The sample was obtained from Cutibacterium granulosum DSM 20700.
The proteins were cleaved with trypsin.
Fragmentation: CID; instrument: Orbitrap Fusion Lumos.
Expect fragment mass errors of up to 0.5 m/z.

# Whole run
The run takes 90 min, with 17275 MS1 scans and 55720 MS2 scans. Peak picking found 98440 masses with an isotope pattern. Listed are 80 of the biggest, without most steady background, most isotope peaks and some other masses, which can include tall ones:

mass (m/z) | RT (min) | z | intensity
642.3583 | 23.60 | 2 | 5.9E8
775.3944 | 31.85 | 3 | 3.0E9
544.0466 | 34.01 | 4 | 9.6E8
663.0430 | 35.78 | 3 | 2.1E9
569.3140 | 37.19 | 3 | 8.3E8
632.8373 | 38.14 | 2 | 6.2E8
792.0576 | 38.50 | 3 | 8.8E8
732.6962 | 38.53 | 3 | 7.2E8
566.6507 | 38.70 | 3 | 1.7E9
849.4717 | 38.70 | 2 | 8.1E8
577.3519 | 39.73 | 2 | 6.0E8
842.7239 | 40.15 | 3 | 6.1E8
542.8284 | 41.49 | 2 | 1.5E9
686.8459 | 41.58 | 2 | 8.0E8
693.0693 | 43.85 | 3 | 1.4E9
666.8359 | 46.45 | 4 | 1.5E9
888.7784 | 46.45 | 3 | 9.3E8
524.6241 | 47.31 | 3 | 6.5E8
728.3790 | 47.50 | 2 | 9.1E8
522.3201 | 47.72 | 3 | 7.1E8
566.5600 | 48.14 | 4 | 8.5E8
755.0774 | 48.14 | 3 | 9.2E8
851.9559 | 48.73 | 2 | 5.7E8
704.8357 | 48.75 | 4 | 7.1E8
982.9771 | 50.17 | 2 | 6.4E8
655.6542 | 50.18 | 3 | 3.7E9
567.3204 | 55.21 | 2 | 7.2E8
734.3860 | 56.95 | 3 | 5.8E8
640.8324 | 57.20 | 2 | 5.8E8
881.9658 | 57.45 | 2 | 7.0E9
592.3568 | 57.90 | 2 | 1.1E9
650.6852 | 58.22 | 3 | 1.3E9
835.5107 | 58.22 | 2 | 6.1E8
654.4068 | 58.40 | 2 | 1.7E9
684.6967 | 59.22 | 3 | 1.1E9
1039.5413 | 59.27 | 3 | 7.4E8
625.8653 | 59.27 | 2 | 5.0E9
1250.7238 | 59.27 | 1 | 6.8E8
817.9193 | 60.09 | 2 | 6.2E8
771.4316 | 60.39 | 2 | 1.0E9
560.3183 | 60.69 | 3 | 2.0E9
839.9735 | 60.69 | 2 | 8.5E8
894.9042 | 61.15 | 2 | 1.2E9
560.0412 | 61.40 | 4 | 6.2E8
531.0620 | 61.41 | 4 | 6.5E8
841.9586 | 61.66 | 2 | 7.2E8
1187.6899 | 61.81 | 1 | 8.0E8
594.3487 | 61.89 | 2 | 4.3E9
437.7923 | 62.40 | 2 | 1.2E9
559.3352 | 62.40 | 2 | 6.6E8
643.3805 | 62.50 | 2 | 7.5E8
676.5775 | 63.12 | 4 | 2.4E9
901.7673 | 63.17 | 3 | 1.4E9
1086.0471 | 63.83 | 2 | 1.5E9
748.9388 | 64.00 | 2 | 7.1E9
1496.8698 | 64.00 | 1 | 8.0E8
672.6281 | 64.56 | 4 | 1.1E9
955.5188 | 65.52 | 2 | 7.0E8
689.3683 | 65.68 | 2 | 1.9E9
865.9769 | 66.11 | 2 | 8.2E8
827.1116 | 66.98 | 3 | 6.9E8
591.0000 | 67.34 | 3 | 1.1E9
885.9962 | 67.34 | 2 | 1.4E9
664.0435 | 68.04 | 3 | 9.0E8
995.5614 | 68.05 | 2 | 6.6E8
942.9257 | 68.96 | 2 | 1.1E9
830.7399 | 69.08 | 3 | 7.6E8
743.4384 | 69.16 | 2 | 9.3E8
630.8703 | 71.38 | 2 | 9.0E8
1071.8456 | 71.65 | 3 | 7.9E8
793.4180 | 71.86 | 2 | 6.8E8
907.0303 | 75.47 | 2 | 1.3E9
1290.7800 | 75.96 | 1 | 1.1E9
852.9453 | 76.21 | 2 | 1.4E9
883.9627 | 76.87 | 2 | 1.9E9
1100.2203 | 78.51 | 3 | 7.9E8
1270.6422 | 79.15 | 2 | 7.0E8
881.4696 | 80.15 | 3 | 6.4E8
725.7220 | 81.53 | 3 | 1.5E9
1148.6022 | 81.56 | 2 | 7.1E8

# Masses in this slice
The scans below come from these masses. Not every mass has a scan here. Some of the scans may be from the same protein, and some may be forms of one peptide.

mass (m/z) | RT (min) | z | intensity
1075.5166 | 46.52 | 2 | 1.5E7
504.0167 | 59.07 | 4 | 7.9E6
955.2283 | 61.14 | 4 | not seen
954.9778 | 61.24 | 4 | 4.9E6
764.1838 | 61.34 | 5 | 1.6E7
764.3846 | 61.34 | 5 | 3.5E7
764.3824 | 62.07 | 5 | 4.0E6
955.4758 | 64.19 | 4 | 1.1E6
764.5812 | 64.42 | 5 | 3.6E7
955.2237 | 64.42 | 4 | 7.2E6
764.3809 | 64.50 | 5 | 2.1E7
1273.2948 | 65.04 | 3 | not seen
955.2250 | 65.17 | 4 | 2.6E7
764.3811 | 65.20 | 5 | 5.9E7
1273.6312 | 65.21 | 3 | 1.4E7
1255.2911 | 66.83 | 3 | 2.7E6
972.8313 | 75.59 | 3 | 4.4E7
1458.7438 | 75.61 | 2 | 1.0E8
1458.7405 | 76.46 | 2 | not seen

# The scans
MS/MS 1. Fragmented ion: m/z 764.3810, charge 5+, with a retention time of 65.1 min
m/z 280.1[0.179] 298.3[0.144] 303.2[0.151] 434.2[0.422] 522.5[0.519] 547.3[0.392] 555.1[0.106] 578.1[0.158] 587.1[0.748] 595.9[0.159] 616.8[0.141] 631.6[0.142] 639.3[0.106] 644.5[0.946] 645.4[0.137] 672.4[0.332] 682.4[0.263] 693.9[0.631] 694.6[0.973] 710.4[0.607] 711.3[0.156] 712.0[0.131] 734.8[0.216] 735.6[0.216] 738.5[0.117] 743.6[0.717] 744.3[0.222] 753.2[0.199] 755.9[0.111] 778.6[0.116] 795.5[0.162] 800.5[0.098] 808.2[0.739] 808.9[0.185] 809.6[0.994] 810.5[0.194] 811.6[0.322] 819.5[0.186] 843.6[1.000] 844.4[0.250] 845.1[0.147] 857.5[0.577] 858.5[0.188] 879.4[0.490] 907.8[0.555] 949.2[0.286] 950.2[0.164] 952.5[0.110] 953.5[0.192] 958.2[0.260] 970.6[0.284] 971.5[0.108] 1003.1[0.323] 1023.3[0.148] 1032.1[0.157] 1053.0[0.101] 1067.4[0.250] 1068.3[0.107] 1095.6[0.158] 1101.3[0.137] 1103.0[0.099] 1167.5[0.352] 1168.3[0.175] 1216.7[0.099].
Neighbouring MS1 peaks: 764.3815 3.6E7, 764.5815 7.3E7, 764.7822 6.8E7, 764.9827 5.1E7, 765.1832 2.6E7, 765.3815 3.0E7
Annotation: {"y9 2+": 522.5, "y11 2+ +DE": 644.5, "y12 2+ +V": 693.9, "y13 2+ +V": 743.6, "y14 2+ +E": 808.2, "y15 2+ +A": 843.6, "y17 2+ +FA": 952.5, "y18 2+ +T": 1003.1, "y19 2+ +V": 1053.0, "y20 2+ +P": 1101.3, "b7": 738.5, "b10 2+ +HEW": 595.9, "b11 2+ +A": 631.6, "b14 2+ +ENL": 809.6, "b16 2+ +PV": 907.8, "b19 2+ +TFA": 1067.4, "b19 3+": 712.0, "b20 2+ +A": 1103.0, "b20 3+": 735.6, "b21 2+ +E": 1167.5, "b21 3+": 778.6, "b22 2+ +V": 1216.7, "b22 3+": 811.6, "b17 2+ or b26 3+": 958.2}
Putative peptide: N[Deamidated]GVHTLDHEWAENLPVTFAAEVVDEPGNHIPRPR
How sure: highly likely

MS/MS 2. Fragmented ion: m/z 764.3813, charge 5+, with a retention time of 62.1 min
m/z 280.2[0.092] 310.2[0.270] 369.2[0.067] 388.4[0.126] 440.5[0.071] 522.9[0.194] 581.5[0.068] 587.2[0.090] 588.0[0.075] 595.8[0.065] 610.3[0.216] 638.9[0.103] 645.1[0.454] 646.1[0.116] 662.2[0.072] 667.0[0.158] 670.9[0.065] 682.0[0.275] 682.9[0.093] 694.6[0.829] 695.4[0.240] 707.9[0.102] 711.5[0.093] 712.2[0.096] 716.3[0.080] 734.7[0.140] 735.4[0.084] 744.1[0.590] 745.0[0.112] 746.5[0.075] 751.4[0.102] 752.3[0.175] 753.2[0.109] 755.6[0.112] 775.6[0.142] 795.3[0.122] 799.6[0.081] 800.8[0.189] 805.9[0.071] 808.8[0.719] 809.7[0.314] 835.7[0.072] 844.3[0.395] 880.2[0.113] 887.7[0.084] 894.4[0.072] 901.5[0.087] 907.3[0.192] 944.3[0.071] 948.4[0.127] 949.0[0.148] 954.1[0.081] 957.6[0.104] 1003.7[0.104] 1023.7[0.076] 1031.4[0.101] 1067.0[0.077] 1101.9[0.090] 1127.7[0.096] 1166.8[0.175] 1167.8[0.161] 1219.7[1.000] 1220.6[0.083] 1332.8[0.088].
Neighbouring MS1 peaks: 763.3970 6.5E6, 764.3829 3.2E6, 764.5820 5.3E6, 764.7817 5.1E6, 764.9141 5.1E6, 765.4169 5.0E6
Same precursor as scan 1, but 3 min earlier. A modification may sit on another residue here, which would move the fragments between the two sites. The peaks in common include scan 1's b19 2+, y9 2+ and y13 2+.
Annotation: {"y6": 775.6, "y6 2+": 388.4, "y9 2+ +PGN[Deamidated]": 522.9, "y11 2+ +DE": 645.1, "y12 2+ +V": 694.6, "y13 2+ +V": 744.1, "y18 2+": 1003.7, "b7 2+": 369.2, "b13 2+": 752.3, "b16 2+ +LPV": 907.3, "b17 2+ +T": 957.6, "b17 3+": 638.9, "b18 2+ +F": 1031.4, "b19 2+ +A": 1067.0, "b19 3+": 711.5, "b21 2+ +AE": 1166.8, "b14 2+ or y14 2+": 808.8, "b23 3+ or y15 2+": 844.3, "b20 2+ or y20 2+": 1101.9}
Putative peptide: NGVHTLDHEWAENLPVTFAAEVVDEPGN[Deamidated]HIPRPR
How sure: highly likely

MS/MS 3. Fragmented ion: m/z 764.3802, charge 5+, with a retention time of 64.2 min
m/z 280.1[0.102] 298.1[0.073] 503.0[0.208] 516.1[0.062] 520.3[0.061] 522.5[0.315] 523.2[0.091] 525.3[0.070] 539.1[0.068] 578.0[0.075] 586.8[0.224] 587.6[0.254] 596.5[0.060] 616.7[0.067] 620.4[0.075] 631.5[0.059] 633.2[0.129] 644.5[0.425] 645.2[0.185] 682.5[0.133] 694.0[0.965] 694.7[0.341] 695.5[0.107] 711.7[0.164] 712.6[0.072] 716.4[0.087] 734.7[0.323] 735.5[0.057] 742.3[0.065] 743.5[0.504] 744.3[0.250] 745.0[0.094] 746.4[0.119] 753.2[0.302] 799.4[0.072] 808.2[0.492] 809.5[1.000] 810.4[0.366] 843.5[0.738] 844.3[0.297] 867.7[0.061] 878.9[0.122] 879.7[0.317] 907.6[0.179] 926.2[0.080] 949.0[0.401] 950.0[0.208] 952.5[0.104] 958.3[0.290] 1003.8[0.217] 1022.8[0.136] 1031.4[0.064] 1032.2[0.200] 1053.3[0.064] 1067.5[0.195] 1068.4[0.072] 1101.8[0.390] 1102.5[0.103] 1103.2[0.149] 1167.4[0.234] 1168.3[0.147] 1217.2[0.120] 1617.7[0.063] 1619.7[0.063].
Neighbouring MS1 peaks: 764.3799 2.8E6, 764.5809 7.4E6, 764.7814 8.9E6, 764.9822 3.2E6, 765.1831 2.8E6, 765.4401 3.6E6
Same precursor as scan 1. Recurring here: that scan's b21 2+, y9 2+, y11 2+, y12 2+, y13 2+, y14 2+, y15 2+ and y17 2+.
Annotation: {"y4": 525.3, "y9 2+": 522.5, "y11 2+ +DE": 644.5, "y12 2+ +V": 694.0, "y13 2+ +V": 743.5, "y14 2+ +E": 808.2, "y15 2+ +A": 843.5, "y16 2+ +A": 878.9, "y17 2+ +F": 952.5, "y20 3+ +PVT": 734.7, "b9 2+": 503.0, "b11 2+ +WA": 631.5, "b13 2+ +EN": 753.2, "b14 +L": 1617.7, "b14 2+": 809.5, "b16 2+ +PV": 907.6, "b18 2+ +TF": 1031.4, "b20 2+ +AA": 1102.5, "b21 2+ +E": 1167.4, "b25 3+": 926.2, "y5-H2O": 620.4, "b17-H2O 2+": 949.0, "y10 2+ or b10-H2O 2+": 586.8, "b17 2+ or b26 3+": 958.3}
Putative peptide: N[Deamidated]GVHTLDHEWAENLPVTFAAEVVDEPGNHIPRPR
How sure: more likely than not
Close rivals: NGVHTLDHEWAEN[Deamidated]LPVTFAAEVVDEPGNHIPRPR - less likely
The peaks do not settle the modification site.

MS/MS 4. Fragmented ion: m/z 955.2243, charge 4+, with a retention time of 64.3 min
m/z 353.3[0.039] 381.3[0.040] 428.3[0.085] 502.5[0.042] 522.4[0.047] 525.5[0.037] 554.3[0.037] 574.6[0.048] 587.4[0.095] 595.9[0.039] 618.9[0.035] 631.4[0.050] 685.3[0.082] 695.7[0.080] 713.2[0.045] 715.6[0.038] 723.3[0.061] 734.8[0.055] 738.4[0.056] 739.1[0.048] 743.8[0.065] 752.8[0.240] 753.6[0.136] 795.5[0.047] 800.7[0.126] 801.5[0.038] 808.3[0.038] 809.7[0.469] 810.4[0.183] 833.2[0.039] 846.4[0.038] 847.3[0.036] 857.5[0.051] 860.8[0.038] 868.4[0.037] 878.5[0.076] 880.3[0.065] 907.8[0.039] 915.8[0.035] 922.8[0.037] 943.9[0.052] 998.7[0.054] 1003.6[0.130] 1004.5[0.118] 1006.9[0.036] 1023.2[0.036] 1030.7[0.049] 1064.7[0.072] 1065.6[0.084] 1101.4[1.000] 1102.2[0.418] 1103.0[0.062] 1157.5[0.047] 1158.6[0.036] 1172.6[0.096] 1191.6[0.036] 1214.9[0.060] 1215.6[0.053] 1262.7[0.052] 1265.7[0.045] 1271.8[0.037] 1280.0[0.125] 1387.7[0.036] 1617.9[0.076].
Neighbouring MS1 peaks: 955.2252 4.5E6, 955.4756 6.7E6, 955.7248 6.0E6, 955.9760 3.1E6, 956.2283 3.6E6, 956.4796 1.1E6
Same neutral mass as scan 1, at another charge. Shared peaks include that scan's b7, b10 2+, b11 2+, b14 2+, y9 2+ and y20 2+.
Annotation: {"y3 +RPR": 428.3, "y4 +P": 525.5, "y9 2+": 522.4, "y10 +E": 1172.6, "y20 2+": 1101.4, "y22 2+ +NL": 1214.9, "y22 3+": 810.4, "b7": 738.4, "b10 2+ +HEW": 595.9, "b11 2+ +A": 631.4, "b13 2+ +EN": 752.8, "b14 +L": 1617.9, "b14 2+": 809.7, "a4": 381.3}
Putative peptide: N[Deamidated]GVHTLDHEWAENLPVTFAAEVVDEPGNHIPRPR
How sure: more likely than not

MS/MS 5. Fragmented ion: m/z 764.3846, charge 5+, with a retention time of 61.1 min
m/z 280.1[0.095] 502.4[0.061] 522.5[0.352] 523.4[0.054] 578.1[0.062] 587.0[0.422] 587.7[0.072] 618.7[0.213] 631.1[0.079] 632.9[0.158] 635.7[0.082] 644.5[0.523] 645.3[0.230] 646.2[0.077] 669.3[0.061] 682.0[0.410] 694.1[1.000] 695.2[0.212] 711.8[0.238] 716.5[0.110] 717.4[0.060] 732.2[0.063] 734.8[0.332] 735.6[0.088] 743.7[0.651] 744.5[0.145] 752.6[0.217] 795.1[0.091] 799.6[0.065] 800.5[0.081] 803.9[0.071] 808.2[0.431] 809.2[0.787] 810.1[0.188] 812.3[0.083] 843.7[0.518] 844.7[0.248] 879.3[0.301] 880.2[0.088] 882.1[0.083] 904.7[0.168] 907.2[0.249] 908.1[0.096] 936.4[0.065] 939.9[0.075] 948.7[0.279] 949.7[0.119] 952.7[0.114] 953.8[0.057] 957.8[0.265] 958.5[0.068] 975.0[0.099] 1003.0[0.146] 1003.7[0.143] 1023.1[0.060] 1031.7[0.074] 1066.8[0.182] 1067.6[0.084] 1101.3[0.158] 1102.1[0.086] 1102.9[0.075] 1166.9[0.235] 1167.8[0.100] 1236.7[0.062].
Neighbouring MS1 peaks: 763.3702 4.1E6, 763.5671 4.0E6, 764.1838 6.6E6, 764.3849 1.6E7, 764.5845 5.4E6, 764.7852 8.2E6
Annotation: {"y9 2+": 522.5, "y10 2+ +E": 587.0, "y11 2+ +D": 644.5, "y12 2+ +V": 694.1, "y13 2+ +V": 743.7, "y14 2+ +E": 808.2, "y15 2+ +A": 843.7, "y16 2+ +A": 879.3, "y17 2+ +F": 952.7, "y18 2+ +T": 1003.0, "y18 3+": 669.3, "y20 2+ +PV": 1101.3, "y20 3+": 734.8, "b9 2+": 502.4, "b11 2+ +WA": 631.1, "b13 2+ +EN": 752.6, "b14 2+ +L": 809.2, "b16 2+ +PV": 907.2, "b19 2+ +TFA": 1066.8, "b20 2+ +A": 1102.1, "b21 2+ +E": 1166.9, "b17 2+ or b26 3+": 957.8}
Putative peptide: NGVHTLDHEWAENLPVTFAAEVVDEPGNHIPRPR picked at isotope +1
How sure: about even
Close rivals: N[Deamidated]GVHTLDHEWAENLPVTFAAEVVDEPGNHIPRPR - less likely; NGVHTLDHEWAEN[Deamidated]LPVTFAAEVVDEPGNHIPRPR - less likely
The 1 Da shift has two readings: isotope or deamidation.

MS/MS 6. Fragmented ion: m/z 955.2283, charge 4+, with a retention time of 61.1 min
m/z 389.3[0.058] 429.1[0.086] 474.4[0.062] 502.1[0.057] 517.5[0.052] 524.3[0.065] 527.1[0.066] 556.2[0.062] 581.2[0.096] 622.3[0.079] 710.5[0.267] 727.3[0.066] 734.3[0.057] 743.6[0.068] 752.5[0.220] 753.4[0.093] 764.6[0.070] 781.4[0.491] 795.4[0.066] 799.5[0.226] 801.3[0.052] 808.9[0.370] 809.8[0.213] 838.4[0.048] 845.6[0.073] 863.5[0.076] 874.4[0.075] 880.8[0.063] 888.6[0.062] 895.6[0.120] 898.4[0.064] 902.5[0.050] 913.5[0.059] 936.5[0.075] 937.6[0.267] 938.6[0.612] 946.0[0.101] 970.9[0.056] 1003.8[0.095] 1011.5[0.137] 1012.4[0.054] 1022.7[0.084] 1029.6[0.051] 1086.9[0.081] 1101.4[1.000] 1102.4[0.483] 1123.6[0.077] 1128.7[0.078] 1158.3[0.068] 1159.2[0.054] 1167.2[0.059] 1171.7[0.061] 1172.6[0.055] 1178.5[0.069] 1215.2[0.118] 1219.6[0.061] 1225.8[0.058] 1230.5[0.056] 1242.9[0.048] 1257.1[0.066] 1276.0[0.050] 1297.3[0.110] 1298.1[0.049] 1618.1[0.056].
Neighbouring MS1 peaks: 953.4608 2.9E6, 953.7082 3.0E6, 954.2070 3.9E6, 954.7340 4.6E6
Annotation: {"y8 2+": 474.4, "y18 2+": 1003.8, "y20 2+ +PV": 1101.4, "y22 2+ +NL": 1215.2, "b6": 622.3, "b8 +DH": 874.4, "b13 2+": 752.5, "b14 2+ +L": 808.9}
Putative peptide: NGVHTLDHEWAENLPVTFAAEVVDEPGN[Deamidated]HIPRPR
How sure: less likely
Close rivals: NGVHTLDHEWAENLPVTFAAEVVDEPGNHIPRPR picked at isotope +1 - less likely; NGVHTLDHEWAEN[Deamidated]LPVTFAAEVVDEPGNHIPRPR - less likely

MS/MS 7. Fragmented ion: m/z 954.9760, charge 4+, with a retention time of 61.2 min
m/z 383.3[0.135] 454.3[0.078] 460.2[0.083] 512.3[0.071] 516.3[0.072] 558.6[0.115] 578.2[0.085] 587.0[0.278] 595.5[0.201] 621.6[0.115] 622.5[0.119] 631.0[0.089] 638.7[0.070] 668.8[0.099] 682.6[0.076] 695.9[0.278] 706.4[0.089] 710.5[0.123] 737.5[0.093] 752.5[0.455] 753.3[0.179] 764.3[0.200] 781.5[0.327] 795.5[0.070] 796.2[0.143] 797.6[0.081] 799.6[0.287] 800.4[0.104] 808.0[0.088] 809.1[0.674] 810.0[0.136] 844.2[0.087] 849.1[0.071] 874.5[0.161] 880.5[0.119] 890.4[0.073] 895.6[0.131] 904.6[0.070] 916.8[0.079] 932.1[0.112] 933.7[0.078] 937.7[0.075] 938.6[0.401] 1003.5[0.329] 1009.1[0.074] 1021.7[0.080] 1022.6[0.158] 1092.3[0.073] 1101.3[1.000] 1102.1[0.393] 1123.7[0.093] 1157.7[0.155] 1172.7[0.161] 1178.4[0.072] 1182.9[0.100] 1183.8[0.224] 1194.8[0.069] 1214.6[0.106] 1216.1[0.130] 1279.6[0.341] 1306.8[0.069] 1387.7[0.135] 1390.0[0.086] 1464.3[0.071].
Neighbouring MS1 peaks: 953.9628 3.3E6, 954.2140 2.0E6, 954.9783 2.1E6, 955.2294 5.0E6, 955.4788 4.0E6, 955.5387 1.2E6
Compared with scan 1, this peptide measures about 0.99 Da lighter. The peaks in common include scan 1's b10 2+, y14 2+ and y20 2+.
Annotation: {"y10": 1172.7, "y10 2+": 587.0, "y14 2+": 808.0, "y20 2+": 1101.3, "y22 2+ +NL": 1214.6, "y23 2+ +E": 1279.6, "b6": 622.5, "b7 +D": 737.5, "b8 +H": 874.5, "b9 +E": 1003.5, "b10 2+ +W": 595.5, "b11 2+ +A": 631.0, "b13 2+ +EN": 752.5, "b14 2+ +L": 809.1, "b25 2+": 1387.7, "y21 2+ or b21-H2O 2+": 1157.7, "b22 2+ or y32 3+": 1216.1}
Putative peptide: NGVHTLDHEWAENLPVTFAAEVVDEPGNHIPRPR
How sure: almost certain

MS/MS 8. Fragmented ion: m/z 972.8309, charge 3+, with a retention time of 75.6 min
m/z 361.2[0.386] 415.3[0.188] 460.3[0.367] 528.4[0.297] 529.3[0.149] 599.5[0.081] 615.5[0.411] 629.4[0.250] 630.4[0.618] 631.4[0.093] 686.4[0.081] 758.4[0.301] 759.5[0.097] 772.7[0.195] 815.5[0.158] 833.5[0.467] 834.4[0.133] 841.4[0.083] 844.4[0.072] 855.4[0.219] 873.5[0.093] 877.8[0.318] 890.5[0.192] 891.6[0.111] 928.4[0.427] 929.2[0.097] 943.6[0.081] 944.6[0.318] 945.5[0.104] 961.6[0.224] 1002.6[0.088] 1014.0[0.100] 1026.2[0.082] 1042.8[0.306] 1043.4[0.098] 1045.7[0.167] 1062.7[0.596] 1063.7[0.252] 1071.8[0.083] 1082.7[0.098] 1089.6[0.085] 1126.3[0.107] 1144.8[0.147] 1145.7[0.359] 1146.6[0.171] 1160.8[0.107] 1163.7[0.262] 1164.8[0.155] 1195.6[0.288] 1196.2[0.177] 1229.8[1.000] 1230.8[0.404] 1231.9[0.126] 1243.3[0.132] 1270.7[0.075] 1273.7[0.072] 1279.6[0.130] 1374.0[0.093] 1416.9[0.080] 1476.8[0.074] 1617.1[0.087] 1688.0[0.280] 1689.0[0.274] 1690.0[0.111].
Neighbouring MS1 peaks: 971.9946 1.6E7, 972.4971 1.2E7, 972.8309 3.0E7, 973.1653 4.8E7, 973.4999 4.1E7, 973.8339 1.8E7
Annotation: {"y3 +EGR": 361.2, "y4 +V": 460.3, "y6 +GL": 630.4, "y7 +Q": 758.4, "y8 +W": 944.6, "y9 +T": 1045.7, "y11 +PS": 1229.8, "y11 2+": 615.5, "y15 2+": 772.7, "y17 2+ +PL": 877.8, "y18 2+ +T": 928.4, "y20 2+ +AT": 1014.0, "y21 2+ +G": 1042.8, "y23 2+ +GF": 1144.8, "y24 2+ +T": 1195.6, "b4": 415.3, "b5 +I": 528.4, "b6 +T": 629.4, "b7 +G": 686.4, "b8 +F": 833.5, "b9 +G": 890.5, "b10 +A": 961.6, "b11 +T": 1062.7, "b12 +T": 1163.7, "b14 +PL": 1374.0, "b18": 1688.0, "b18 2+": 844.4, "b8-H2O": 815.5, "b10-H2O": 943.6, "b12-H2O": 1145.7, "y6 13C": 631.4, "y7 13C": 759.5, "b8 13C": 834.4, "b9 13C": 891.6, "y8 13C": 945.5, "b11 13C": 1063.7, "b12-H2O 13C": 1146.6, "b12 13C": 1164.8, "y11 13C": 1230.8, "b18 13C": 1689.0}
Putative peptide: TDVVITGFGATTPLGADAPSTWQGLVEGR
How sure: almost certain

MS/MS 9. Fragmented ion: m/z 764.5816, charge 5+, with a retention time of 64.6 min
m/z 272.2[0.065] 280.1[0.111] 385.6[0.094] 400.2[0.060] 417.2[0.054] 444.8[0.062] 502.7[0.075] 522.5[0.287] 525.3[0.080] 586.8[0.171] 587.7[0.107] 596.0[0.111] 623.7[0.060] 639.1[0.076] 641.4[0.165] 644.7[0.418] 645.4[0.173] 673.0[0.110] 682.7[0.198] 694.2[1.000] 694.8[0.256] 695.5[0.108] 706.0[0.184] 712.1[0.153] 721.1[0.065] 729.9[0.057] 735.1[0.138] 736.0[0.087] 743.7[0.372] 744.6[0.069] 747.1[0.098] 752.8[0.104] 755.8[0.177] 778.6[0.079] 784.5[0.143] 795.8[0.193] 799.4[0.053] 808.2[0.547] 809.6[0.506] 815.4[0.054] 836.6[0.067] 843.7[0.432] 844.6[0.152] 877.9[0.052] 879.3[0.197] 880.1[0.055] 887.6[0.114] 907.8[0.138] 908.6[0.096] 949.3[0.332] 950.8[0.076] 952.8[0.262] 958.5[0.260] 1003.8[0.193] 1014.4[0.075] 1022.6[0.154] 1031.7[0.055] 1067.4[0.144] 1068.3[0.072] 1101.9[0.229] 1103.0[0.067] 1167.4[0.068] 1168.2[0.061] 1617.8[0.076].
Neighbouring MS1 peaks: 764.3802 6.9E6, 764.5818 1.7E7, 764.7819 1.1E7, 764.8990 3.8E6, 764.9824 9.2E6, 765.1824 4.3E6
Annotation: {"y4": 525.3, "y11 2+": 644.7, "y12 2+ +V": 694.2, "y14 2+ +EV": 808.2, "y18 2+": 1003.8, "y20 2+ +PV": 1101.9, "b9 2+": 502.7, "b10 2+ +W": 596.0, "b13 2+ +AEN": 752.8, "b14 +L": 1617.8, "b14 2+": 809.6, "b16 2+ +PV": 907.8, "b17 3+ +T": 639.1, "b18 2+ +F": 1031.7, "b19 2+ +A": 1067.4, "b21 2+ +AE": 1167.4, "b21 3+": 778.6, "b18-H2O 2+": 1022.6, "y13 2+ or b13-H2O 2+": 743.7}
Putative peptide: N[Deamidated]GVHTLDHEWAENLPVTFAAEVVDEPGN[Deamidated]HIPRPR
How sure: about even
Close rivals: N[Deamidated]GVHTLDHEWAENLPVTFAAEVVDEPGNHIPRPR picked at isotope +1 - less likely; N[Deamidated]GVHTLDHEWAEN[Deamidated]LPVTFAAEVVDEPGNHIPRPR - less likely

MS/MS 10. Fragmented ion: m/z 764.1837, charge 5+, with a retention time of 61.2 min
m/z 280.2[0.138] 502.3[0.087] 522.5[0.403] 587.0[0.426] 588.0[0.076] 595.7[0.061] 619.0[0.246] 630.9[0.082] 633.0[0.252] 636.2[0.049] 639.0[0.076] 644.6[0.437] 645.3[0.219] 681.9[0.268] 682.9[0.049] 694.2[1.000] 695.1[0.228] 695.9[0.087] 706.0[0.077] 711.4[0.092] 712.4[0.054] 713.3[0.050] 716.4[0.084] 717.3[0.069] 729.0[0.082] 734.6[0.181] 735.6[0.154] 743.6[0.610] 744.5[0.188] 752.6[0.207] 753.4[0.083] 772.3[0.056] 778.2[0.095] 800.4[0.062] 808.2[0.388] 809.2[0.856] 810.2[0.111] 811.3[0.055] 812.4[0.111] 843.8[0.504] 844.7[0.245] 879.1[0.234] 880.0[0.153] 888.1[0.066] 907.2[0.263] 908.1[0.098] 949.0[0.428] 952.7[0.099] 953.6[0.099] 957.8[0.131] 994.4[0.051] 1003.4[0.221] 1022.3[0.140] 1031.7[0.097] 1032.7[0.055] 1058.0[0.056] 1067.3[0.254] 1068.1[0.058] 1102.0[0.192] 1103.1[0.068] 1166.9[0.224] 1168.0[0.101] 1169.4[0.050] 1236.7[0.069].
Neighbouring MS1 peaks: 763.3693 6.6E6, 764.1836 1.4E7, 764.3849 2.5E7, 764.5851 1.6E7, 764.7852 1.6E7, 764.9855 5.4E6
Same neutral mass as scan 7, in a different charge state and at about the same time. The peaks in common include scan 7's b9, b11 2+, b13 2+, b14 2+, y10 2+ and y14 2+.
Annotation: {"y9 2+": 522.5, "y10 2+ +E": 587.0, "y11 2+ +D": 644.6, "y12 2+ +V": 694.2, "y13 2+ +V": 743.6, "y14 2+ +E": 808.2, "y15 2+ +A": 843.8, "y16 2+ +A": 879.1, "y17 2+ +F": 952.7, "b9": 1003.4, "b9 2+": 502.3, "b11 2+ +WA": 630.9, "b13 2+ +EN": 752.6, "b14 2+ +L": 809.2, "b16 2+ +PV": 907.2, "b20 2+": 1102.0, "b21 2+ +E": 1166.9, "b21 3+": 778.2, "b17 2+ or b26 3+": 957.8}
Putative peptide: NGVHTLDHEWAENLPVTFAAEVVDEPGNHIPRPR
How sure: almost certain

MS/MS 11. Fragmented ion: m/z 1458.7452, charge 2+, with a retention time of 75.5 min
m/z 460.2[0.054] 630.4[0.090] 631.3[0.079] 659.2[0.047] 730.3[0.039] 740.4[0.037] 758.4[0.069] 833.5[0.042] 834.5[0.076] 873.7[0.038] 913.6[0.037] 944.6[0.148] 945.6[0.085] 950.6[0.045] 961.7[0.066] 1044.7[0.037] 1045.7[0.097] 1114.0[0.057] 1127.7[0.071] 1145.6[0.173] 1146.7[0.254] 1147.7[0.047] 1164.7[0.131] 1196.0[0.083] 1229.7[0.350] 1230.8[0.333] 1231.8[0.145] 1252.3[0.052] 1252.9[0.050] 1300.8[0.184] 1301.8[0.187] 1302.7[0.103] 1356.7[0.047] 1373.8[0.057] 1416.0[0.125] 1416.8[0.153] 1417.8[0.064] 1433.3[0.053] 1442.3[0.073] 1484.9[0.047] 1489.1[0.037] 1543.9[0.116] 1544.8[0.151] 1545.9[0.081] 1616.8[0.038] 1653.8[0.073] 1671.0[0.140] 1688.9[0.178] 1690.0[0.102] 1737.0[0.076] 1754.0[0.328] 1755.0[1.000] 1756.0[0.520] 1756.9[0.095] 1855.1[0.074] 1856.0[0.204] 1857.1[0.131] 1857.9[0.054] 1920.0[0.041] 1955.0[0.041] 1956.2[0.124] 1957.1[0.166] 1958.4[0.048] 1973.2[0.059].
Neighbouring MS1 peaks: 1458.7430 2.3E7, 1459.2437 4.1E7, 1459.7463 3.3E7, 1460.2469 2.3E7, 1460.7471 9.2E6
Same neutral mass as scan 8, in a different charge state and at about the same time. Recurring here: that scan's b10, b14, y4, y6, y7, y8, y9 and y11.
Annotation: {"y4": 460.2, "y6 +GL": 630.4, "y7 +Q": 758.4, "y8 +W": 944.6, "y9 +T": 1045.7, "y11 +PS": 1229.7, "y12 +A": 1300.8, "y13 +D": 1416.0, "y15 +GA": 1543.9, "y17 +PL": 1754.0, "y18 +T": 1855.1, "y19 +T": 1956.2, "b8": 833.5, "b10 +GA": 961.7, "b14": 1373.8, "b17 +GAD": 1616.8, "b21": 1973.2, "y7-H2O": 740.4, "y17-NH3": 1737.0, "b11-H2O": 1044.7, "b12-H2O": 1145.6, "b12-NH3": 1146.7, "b16-NH3": 1484.9, "b18-NH3": 1671.0, "b21-H2O": 1955.0, "y8 13C": 945.6, "b12-NH3 13C": 1147.7, "y11 13C": 1230.8, "y19 13C": 1957.1}
Putative peptide: TDVVITGFGATTPLGADAPSTWQGLVEGR
How sure: highly likely

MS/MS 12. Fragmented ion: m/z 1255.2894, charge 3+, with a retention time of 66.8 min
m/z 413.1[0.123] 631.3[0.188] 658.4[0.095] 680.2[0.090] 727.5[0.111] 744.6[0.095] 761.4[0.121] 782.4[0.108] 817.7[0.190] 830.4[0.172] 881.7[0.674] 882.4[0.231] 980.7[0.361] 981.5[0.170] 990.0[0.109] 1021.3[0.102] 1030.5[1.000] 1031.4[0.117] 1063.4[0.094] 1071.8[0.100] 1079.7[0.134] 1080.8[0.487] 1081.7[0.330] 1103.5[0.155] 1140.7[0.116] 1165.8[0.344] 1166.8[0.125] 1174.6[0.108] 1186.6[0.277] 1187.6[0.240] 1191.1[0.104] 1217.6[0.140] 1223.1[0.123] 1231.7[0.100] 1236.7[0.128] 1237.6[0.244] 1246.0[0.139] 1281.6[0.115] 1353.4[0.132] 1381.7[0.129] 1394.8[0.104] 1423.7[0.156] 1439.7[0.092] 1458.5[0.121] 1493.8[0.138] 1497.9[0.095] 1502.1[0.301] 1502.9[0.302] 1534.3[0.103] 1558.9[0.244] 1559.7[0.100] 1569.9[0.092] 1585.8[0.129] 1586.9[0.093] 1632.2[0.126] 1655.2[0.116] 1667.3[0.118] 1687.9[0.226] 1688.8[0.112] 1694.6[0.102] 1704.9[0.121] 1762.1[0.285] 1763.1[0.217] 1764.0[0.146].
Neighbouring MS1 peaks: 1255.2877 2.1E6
Annotation: {"y11": 1103.5, "y13 2+ +GT": 631.3, "y24 2+": 1217.6, "b10": 1030.5, "b15": 1502.9, "y12-H2O or b23-H2O 2+": 1186.6, "b10 13C": 1031.4}
Putative peptide: HINAHATSTPQGDTAEAMSIREALGTAAEDVLVTGTK
How sure: about even

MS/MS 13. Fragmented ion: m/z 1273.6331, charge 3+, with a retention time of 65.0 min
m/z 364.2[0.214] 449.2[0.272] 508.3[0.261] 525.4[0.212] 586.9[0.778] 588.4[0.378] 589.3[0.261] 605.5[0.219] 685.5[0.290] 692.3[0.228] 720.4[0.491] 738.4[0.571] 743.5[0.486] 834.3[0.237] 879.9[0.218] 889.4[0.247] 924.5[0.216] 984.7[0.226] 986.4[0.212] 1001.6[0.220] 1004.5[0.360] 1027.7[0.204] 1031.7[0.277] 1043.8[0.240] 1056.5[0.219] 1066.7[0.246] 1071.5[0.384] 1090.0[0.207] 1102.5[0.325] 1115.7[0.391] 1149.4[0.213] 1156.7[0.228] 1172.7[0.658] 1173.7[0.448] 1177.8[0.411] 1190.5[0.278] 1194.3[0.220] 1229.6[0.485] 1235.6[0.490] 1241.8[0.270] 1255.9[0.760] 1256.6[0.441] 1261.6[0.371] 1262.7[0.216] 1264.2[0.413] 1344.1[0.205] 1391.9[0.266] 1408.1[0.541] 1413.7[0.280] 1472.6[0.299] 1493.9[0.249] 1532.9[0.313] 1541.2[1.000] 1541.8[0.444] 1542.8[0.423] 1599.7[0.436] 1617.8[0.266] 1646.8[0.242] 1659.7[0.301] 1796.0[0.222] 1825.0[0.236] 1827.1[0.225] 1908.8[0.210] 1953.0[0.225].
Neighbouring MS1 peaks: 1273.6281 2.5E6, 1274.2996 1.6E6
Annotation: {"y4": 525.4, "y7 +NHI": 889.4, "y10 +EPG": 1172.7, "y13 2+ +VVD": 743.5, "y25 2+": 1408.1, "y26 2+ +E": 1472.6, "y27 2+ +H": 1541.2, "y27 3+": 1027.7, "b7": 738.4, "b9 +HE": 1004.5, "b10 +W": 1190.5, "b11 +A": 1261.6, "b14 +ENL": 1617.8, "b18 2+": 1031.7, "b20 2+ +AA": 1102.5, "y4-NH3": 508.3, "b7-H2O": 720.4, "b9-H2O": 986.4, "b14-H2O": 1599.7, "b16-H2O": 1796.0, "y9 or y19-H2O 2+": 1043.8, "y10 13C": 1173.7, "b11 13C": 1262.7}
Putative peptide: N[Deamidated]GVHTLDHEWAENLPVTFAAEVVDEPGNHIPRPR picked at isotope +1
How sure: about even
Close rivals: N[Deamidated]GVHTLDHEWAENLPVTFAAEVVDEPGNHIPR[Deamidated]PR - less likely; N[Deamidated]GVHTLDHEWAENLPVTFAAEVVDEPGN[Deamidated]HIPRPR - less likely

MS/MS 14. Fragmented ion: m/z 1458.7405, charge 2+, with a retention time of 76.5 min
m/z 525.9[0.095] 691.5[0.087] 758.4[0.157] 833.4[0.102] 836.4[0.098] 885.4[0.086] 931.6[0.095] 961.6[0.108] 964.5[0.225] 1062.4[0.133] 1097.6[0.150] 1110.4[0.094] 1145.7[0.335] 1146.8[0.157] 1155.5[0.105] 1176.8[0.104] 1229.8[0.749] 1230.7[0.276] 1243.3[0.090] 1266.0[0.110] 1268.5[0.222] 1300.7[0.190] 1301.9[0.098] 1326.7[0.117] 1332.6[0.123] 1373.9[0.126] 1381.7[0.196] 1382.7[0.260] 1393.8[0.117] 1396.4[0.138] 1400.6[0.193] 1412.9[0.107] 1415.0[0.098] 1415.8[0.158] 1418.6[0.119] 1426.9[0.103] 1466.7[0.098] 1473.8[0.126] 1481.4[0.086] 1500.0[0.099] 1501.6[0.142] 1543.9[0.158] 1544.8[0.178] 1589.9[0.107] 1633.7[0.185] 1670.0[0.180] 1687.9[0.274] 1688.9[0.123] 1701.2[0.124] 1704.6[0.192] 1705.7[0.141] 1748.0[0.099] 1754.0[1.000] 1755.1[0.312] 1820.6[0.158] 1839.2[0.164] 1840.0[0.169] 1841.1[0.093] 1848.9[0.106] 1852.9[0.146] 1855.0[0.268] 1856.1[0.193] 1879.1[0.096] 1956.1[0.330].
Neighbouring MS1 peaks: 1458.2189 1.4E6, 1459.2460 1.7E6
The same neutral mass as scan 8, in a different charge state. Recurring here: scan 8's b8, b10, b14, b18, y7 and y11.
Annotation: {"y7": 758.4, "y11": 1229.8, "y12 +A": 1300.7, "y13 +D": 1415.8, "y15 +GA": 1543.9, "y17 +PL": 1754.0, "y18 +T": 1855.0, "y19 +T": 1956.1, "b8": 833.4, "b10 +GA": 961.6, "b14": 1373.9, "b18": 1687.9, "b12-H2O": 1145.7, "b15-H2O": 1412.9, "b18-H2O": 1670.0, "b12-H2O 13C": 1146.8, "y11 13C": 1230.7, "y12 13C": 1301.9, "y15 13C": 1544.8, "b18 13C": 1688.9, "y17 13C": 1755.1, "y18 13C": 1856.1}
Putative peptide: TDVVITGFGATTPLGADAPSTWQGLVEGR
How sure: highly likely

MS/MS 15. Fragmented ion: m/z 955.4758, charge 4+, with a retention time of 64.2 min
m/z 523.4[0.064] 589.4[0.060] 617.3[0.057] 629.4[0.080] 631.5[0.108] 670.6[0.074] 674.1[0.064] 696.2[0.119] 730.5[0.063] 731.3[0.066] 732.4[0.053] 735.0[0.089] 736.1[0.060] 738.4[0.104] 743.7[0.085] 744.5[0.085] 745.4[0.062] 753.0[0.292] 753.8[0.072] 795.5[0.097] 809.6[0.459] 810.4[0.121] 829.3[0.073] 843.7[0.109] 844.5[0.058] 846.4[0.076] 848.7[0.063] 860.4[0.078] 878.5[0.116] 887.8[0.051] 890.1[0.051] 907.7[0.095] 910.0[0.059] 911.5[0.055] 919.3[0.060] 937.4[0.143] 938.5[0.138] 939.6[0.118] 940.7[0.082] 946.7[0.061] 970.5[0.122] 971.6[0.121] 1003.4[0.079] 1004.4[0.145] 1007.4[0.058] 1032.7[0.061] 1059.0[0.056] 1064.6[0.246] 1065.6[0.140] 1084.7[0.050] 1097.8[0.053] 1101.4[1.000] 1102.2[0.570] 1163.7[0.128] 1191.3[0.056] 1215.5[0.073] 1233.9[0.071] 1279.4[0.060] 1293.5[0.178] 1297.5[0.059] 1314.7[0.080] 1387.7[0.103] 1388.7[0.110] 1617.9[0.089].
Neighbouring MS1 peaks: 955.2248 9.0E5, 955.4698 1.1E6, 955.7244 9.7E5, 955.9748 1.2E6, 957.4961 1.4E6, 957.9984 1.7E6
Annotation: {"y8": 946.7, "y15 2+": 843.7, "y20 2+": 1101.4, "y22 3+ +NL": 810.4, "y23 2+ +E": 1279.4, "b7": 738.4, "b9 +HE": 1004.4, "b11 2+ +WA": 631.5, "b13 2+ +EN": 753.0, "b14 +L": 1617.9, "b14 2+": 809.6, "b16 2+ +PV": 907.7, "b12 2+ or y19-H2O 3+": 696.2, "y24 2+ or b24-H2O 2+": 1314.7}
Putative peptide: N[Deamidated]GVHTLDHEWAENLPVTFAAEVVDEPGNHIPRPR picked at isotope +1
How sure: more likely than not

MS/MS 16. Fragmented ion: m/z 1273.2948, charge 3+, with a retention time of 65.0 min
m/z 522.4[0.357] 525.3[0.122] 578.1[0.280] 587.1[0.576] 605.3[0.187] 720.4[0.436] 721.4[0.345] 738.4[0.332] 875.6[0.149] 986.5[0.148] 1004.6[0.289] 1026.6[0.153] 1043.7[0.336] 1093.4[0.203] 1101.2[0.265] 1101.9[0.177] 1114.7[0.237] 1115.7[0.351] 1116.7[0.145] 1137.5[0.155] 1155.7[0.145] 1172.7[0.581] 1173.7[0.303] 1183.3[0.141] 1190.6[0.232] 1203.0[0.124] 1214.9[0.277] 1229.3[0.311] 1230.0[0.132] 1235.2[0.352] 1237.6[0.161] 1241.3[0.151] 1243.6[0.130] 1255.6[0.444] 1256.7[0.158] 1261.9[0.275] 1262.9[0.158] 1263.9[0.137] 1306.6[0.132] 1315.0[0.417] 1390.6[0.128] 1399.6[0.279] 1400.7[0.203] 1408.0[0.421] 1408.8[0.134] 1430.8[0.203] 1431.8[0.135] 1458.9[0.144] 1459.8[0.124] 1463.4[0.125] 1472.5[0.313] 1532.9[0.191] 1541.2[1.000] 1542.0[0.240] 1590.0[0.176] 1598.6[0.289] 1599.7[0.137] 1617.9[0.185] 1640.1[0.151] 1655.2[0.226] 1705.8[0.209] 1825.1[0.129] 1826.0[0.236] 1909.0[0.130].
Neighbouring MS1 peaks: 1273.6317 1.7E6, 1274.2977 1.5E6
Annotation: {"y4": 525.3, "y9": 1043.7, "y9 2+": 522.4, "y10 +E": 1172.7, "y10 2+": 587.1, "y20 2+": 1101.2, "y22 2+ +NL": 1214.9, "y24 2+ +AE": 1315.0, "y25 2+ +W": 1408.0, "y26 2+ +E": 1472.5, "y27 2+ +H": 1541.2, "y28 2+ +D": 1598.6, "y29 2+ +L": 1655.2, "y30 2+ +T": 1705.8, "y30 3+": 1137.5, "y33 3+ +GVH": 1235.2, "b7": 738.4, "b8 +H": 875.6, "b9 +E": 1004.6, "b10 +W": 1190.6, "b12 +AE": 1390.6, "b14 +NL": 1617.9, "y9-NH3": 1026.6, "y10-NH3": 1155.7, "y26-H2O 2+": 1463.4, "b7-H2O": 720.4, "b9-H2O": 986.5, "b11-H2O": 1243.6, "y31 3+ or b32 3+": 1183.3, "y10 13C": 1173.7}
Putative peptide: N[Deamidated]GVHTLDHEWAENLPVTFAAEVVDEPGNHIPRPR
How sure: less likely
Close rivals: NGVHTLDHEWAEN[Deamidated]LPVTFAAEVVDEPGNHIPRPR - less likely
The peaks do not settle the modification site.

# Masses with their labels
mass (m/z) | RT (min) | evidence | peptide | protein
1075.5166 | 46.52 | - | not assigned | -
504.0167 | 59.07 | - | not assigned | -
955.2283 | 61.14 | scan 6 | NGVHTLDHEWAENLPVTFAAEVVDEPGN[Deamidated]HIPRPR (only a guess) | 3-oxoacyl-ACP synthase (A0A9X5LSS4), if the peptide is right
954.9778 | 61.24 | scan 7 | NGVHTLDHEWAENLPVTFAAEVVDEPGNHIPRPR | 3-oxoacyl-ACP synthase (A0A9X5LSS4)
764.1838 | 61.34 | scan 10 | NGVHTLDHEWAENLPVTFAAEVVDEPGNHIPRPR | 3-oxoacyl-ACP synthase (A0A9X5LSS4)
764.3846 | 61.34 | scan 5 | NGVHTLDHEWAENLPVTFAAEVVDEPGNHIPRPR picked at isotope +1 (uncertain) | 3-oxoacyl-ACP synthase (A0A9X5LSS4)
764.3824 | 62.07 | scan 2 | NGVHTLDHEWAENLPVTFAAEVVDEPGN[Deamidated]HIPRPR | 3-oxoacyl-ACP synthase (A0A9X5LSS4)
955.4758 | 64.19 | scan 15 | N[Deamidated]GVHTLDHEWAENLPVTFAAEVVDEPGNHIPRPR picked at isotope +1 (uncertain) | 3-oxoacyl-ACP synthase (A0A9X5LSS4), if the peptide is right
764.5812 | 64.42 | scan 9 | N[Deamidated]GVHTLDHEWAENLPVTFAAEVVDEPGN[Deamidated]HIPRPR (modification uncertain) | 3-oxoacyl-ACP synthase (A0A9X5LSS4)
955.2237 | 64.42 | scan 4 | N[Deamidated]GVHTLDHEWAENLPVTFAAEVVDEPGNHIPRPR (uncertain) | 3-oxoacyl-ACP synthase (A0A9X5LSS4), if the peptide is right
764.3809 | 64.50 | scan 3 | N[Deamidated]GVHTLDHEWAENLPVTFAAEVVDEPGNHIPRPR (uncertain) | 3-oxoacyl-ACP synthase (A0A9X5LSS4), if the peptide is right
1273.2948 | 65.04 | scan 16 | N[Deamidated]GVHTLDHEWAENLPVTFAAEVVDEPGNHIPRPR (only a guess) | 3-oxoacyl-ACP synthase (A0A9X5LSS4), if the peptide is right
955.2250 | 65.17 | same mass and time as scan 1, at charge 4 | N[Deamidated]GVHTLDHEWAENLPVTFAAEVVDEPGNHIPRPR | 3-oxoacyl-ACP synthase (A0A9X5LSS4)
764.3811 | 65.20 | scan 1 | N[Deamidated]GVHTLDHEWAENLPVTFAAEVVDEPGNHIPRPR | 3-oxoacyl-ACP synthase (A0A9X5LSS4)
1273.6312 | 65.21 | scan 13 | N[Deamidated]GVHTLDHEWAENLPVTFAAEVVDEPGNHIPRPR picked at isotope +1 (uncertain) | 3-oxoacyl-ACP synthase (A0A9X5LSS4), if the peptide is right
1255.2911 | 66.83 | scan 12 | HINAHATSTPQGDTAEAMSIREALGTAAEDVLVTGTK (uncertain) | a variant or close relative of 3-oxoacyl-ACP synthase (A0A9X5LSS4), if the peptide is right
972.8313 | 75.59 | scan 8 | TDVVITGFGATTPLGADAPSTWQGLVEGR | 3-oxoacyl-ACP synthase (A0A9X5LSS4)
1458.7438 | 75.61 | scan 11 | TDVVITGFGATTPLGADAPSTWQGLVEGR | 3-oxoacyl-ACP synthase (A0A9X5LSS4)
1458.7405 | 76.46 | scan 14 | TDVVITGFGATTPLGADAPSTWQGLVEGR | 3-oxoacyl-ACP synthase (A0A9X5LSS4)

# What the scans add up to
- Scans 1, 2, 5, 7, 8, 9, 10, 11 and 14: 2 peptides of 3-oxoacyl-ACP synthase (L860_07715, A0A9X5LSS4). These scans cover residues 2-64 of its 424 residues. Scans 3, 4, 6, 12, 13, 15 and 16 may belong here too.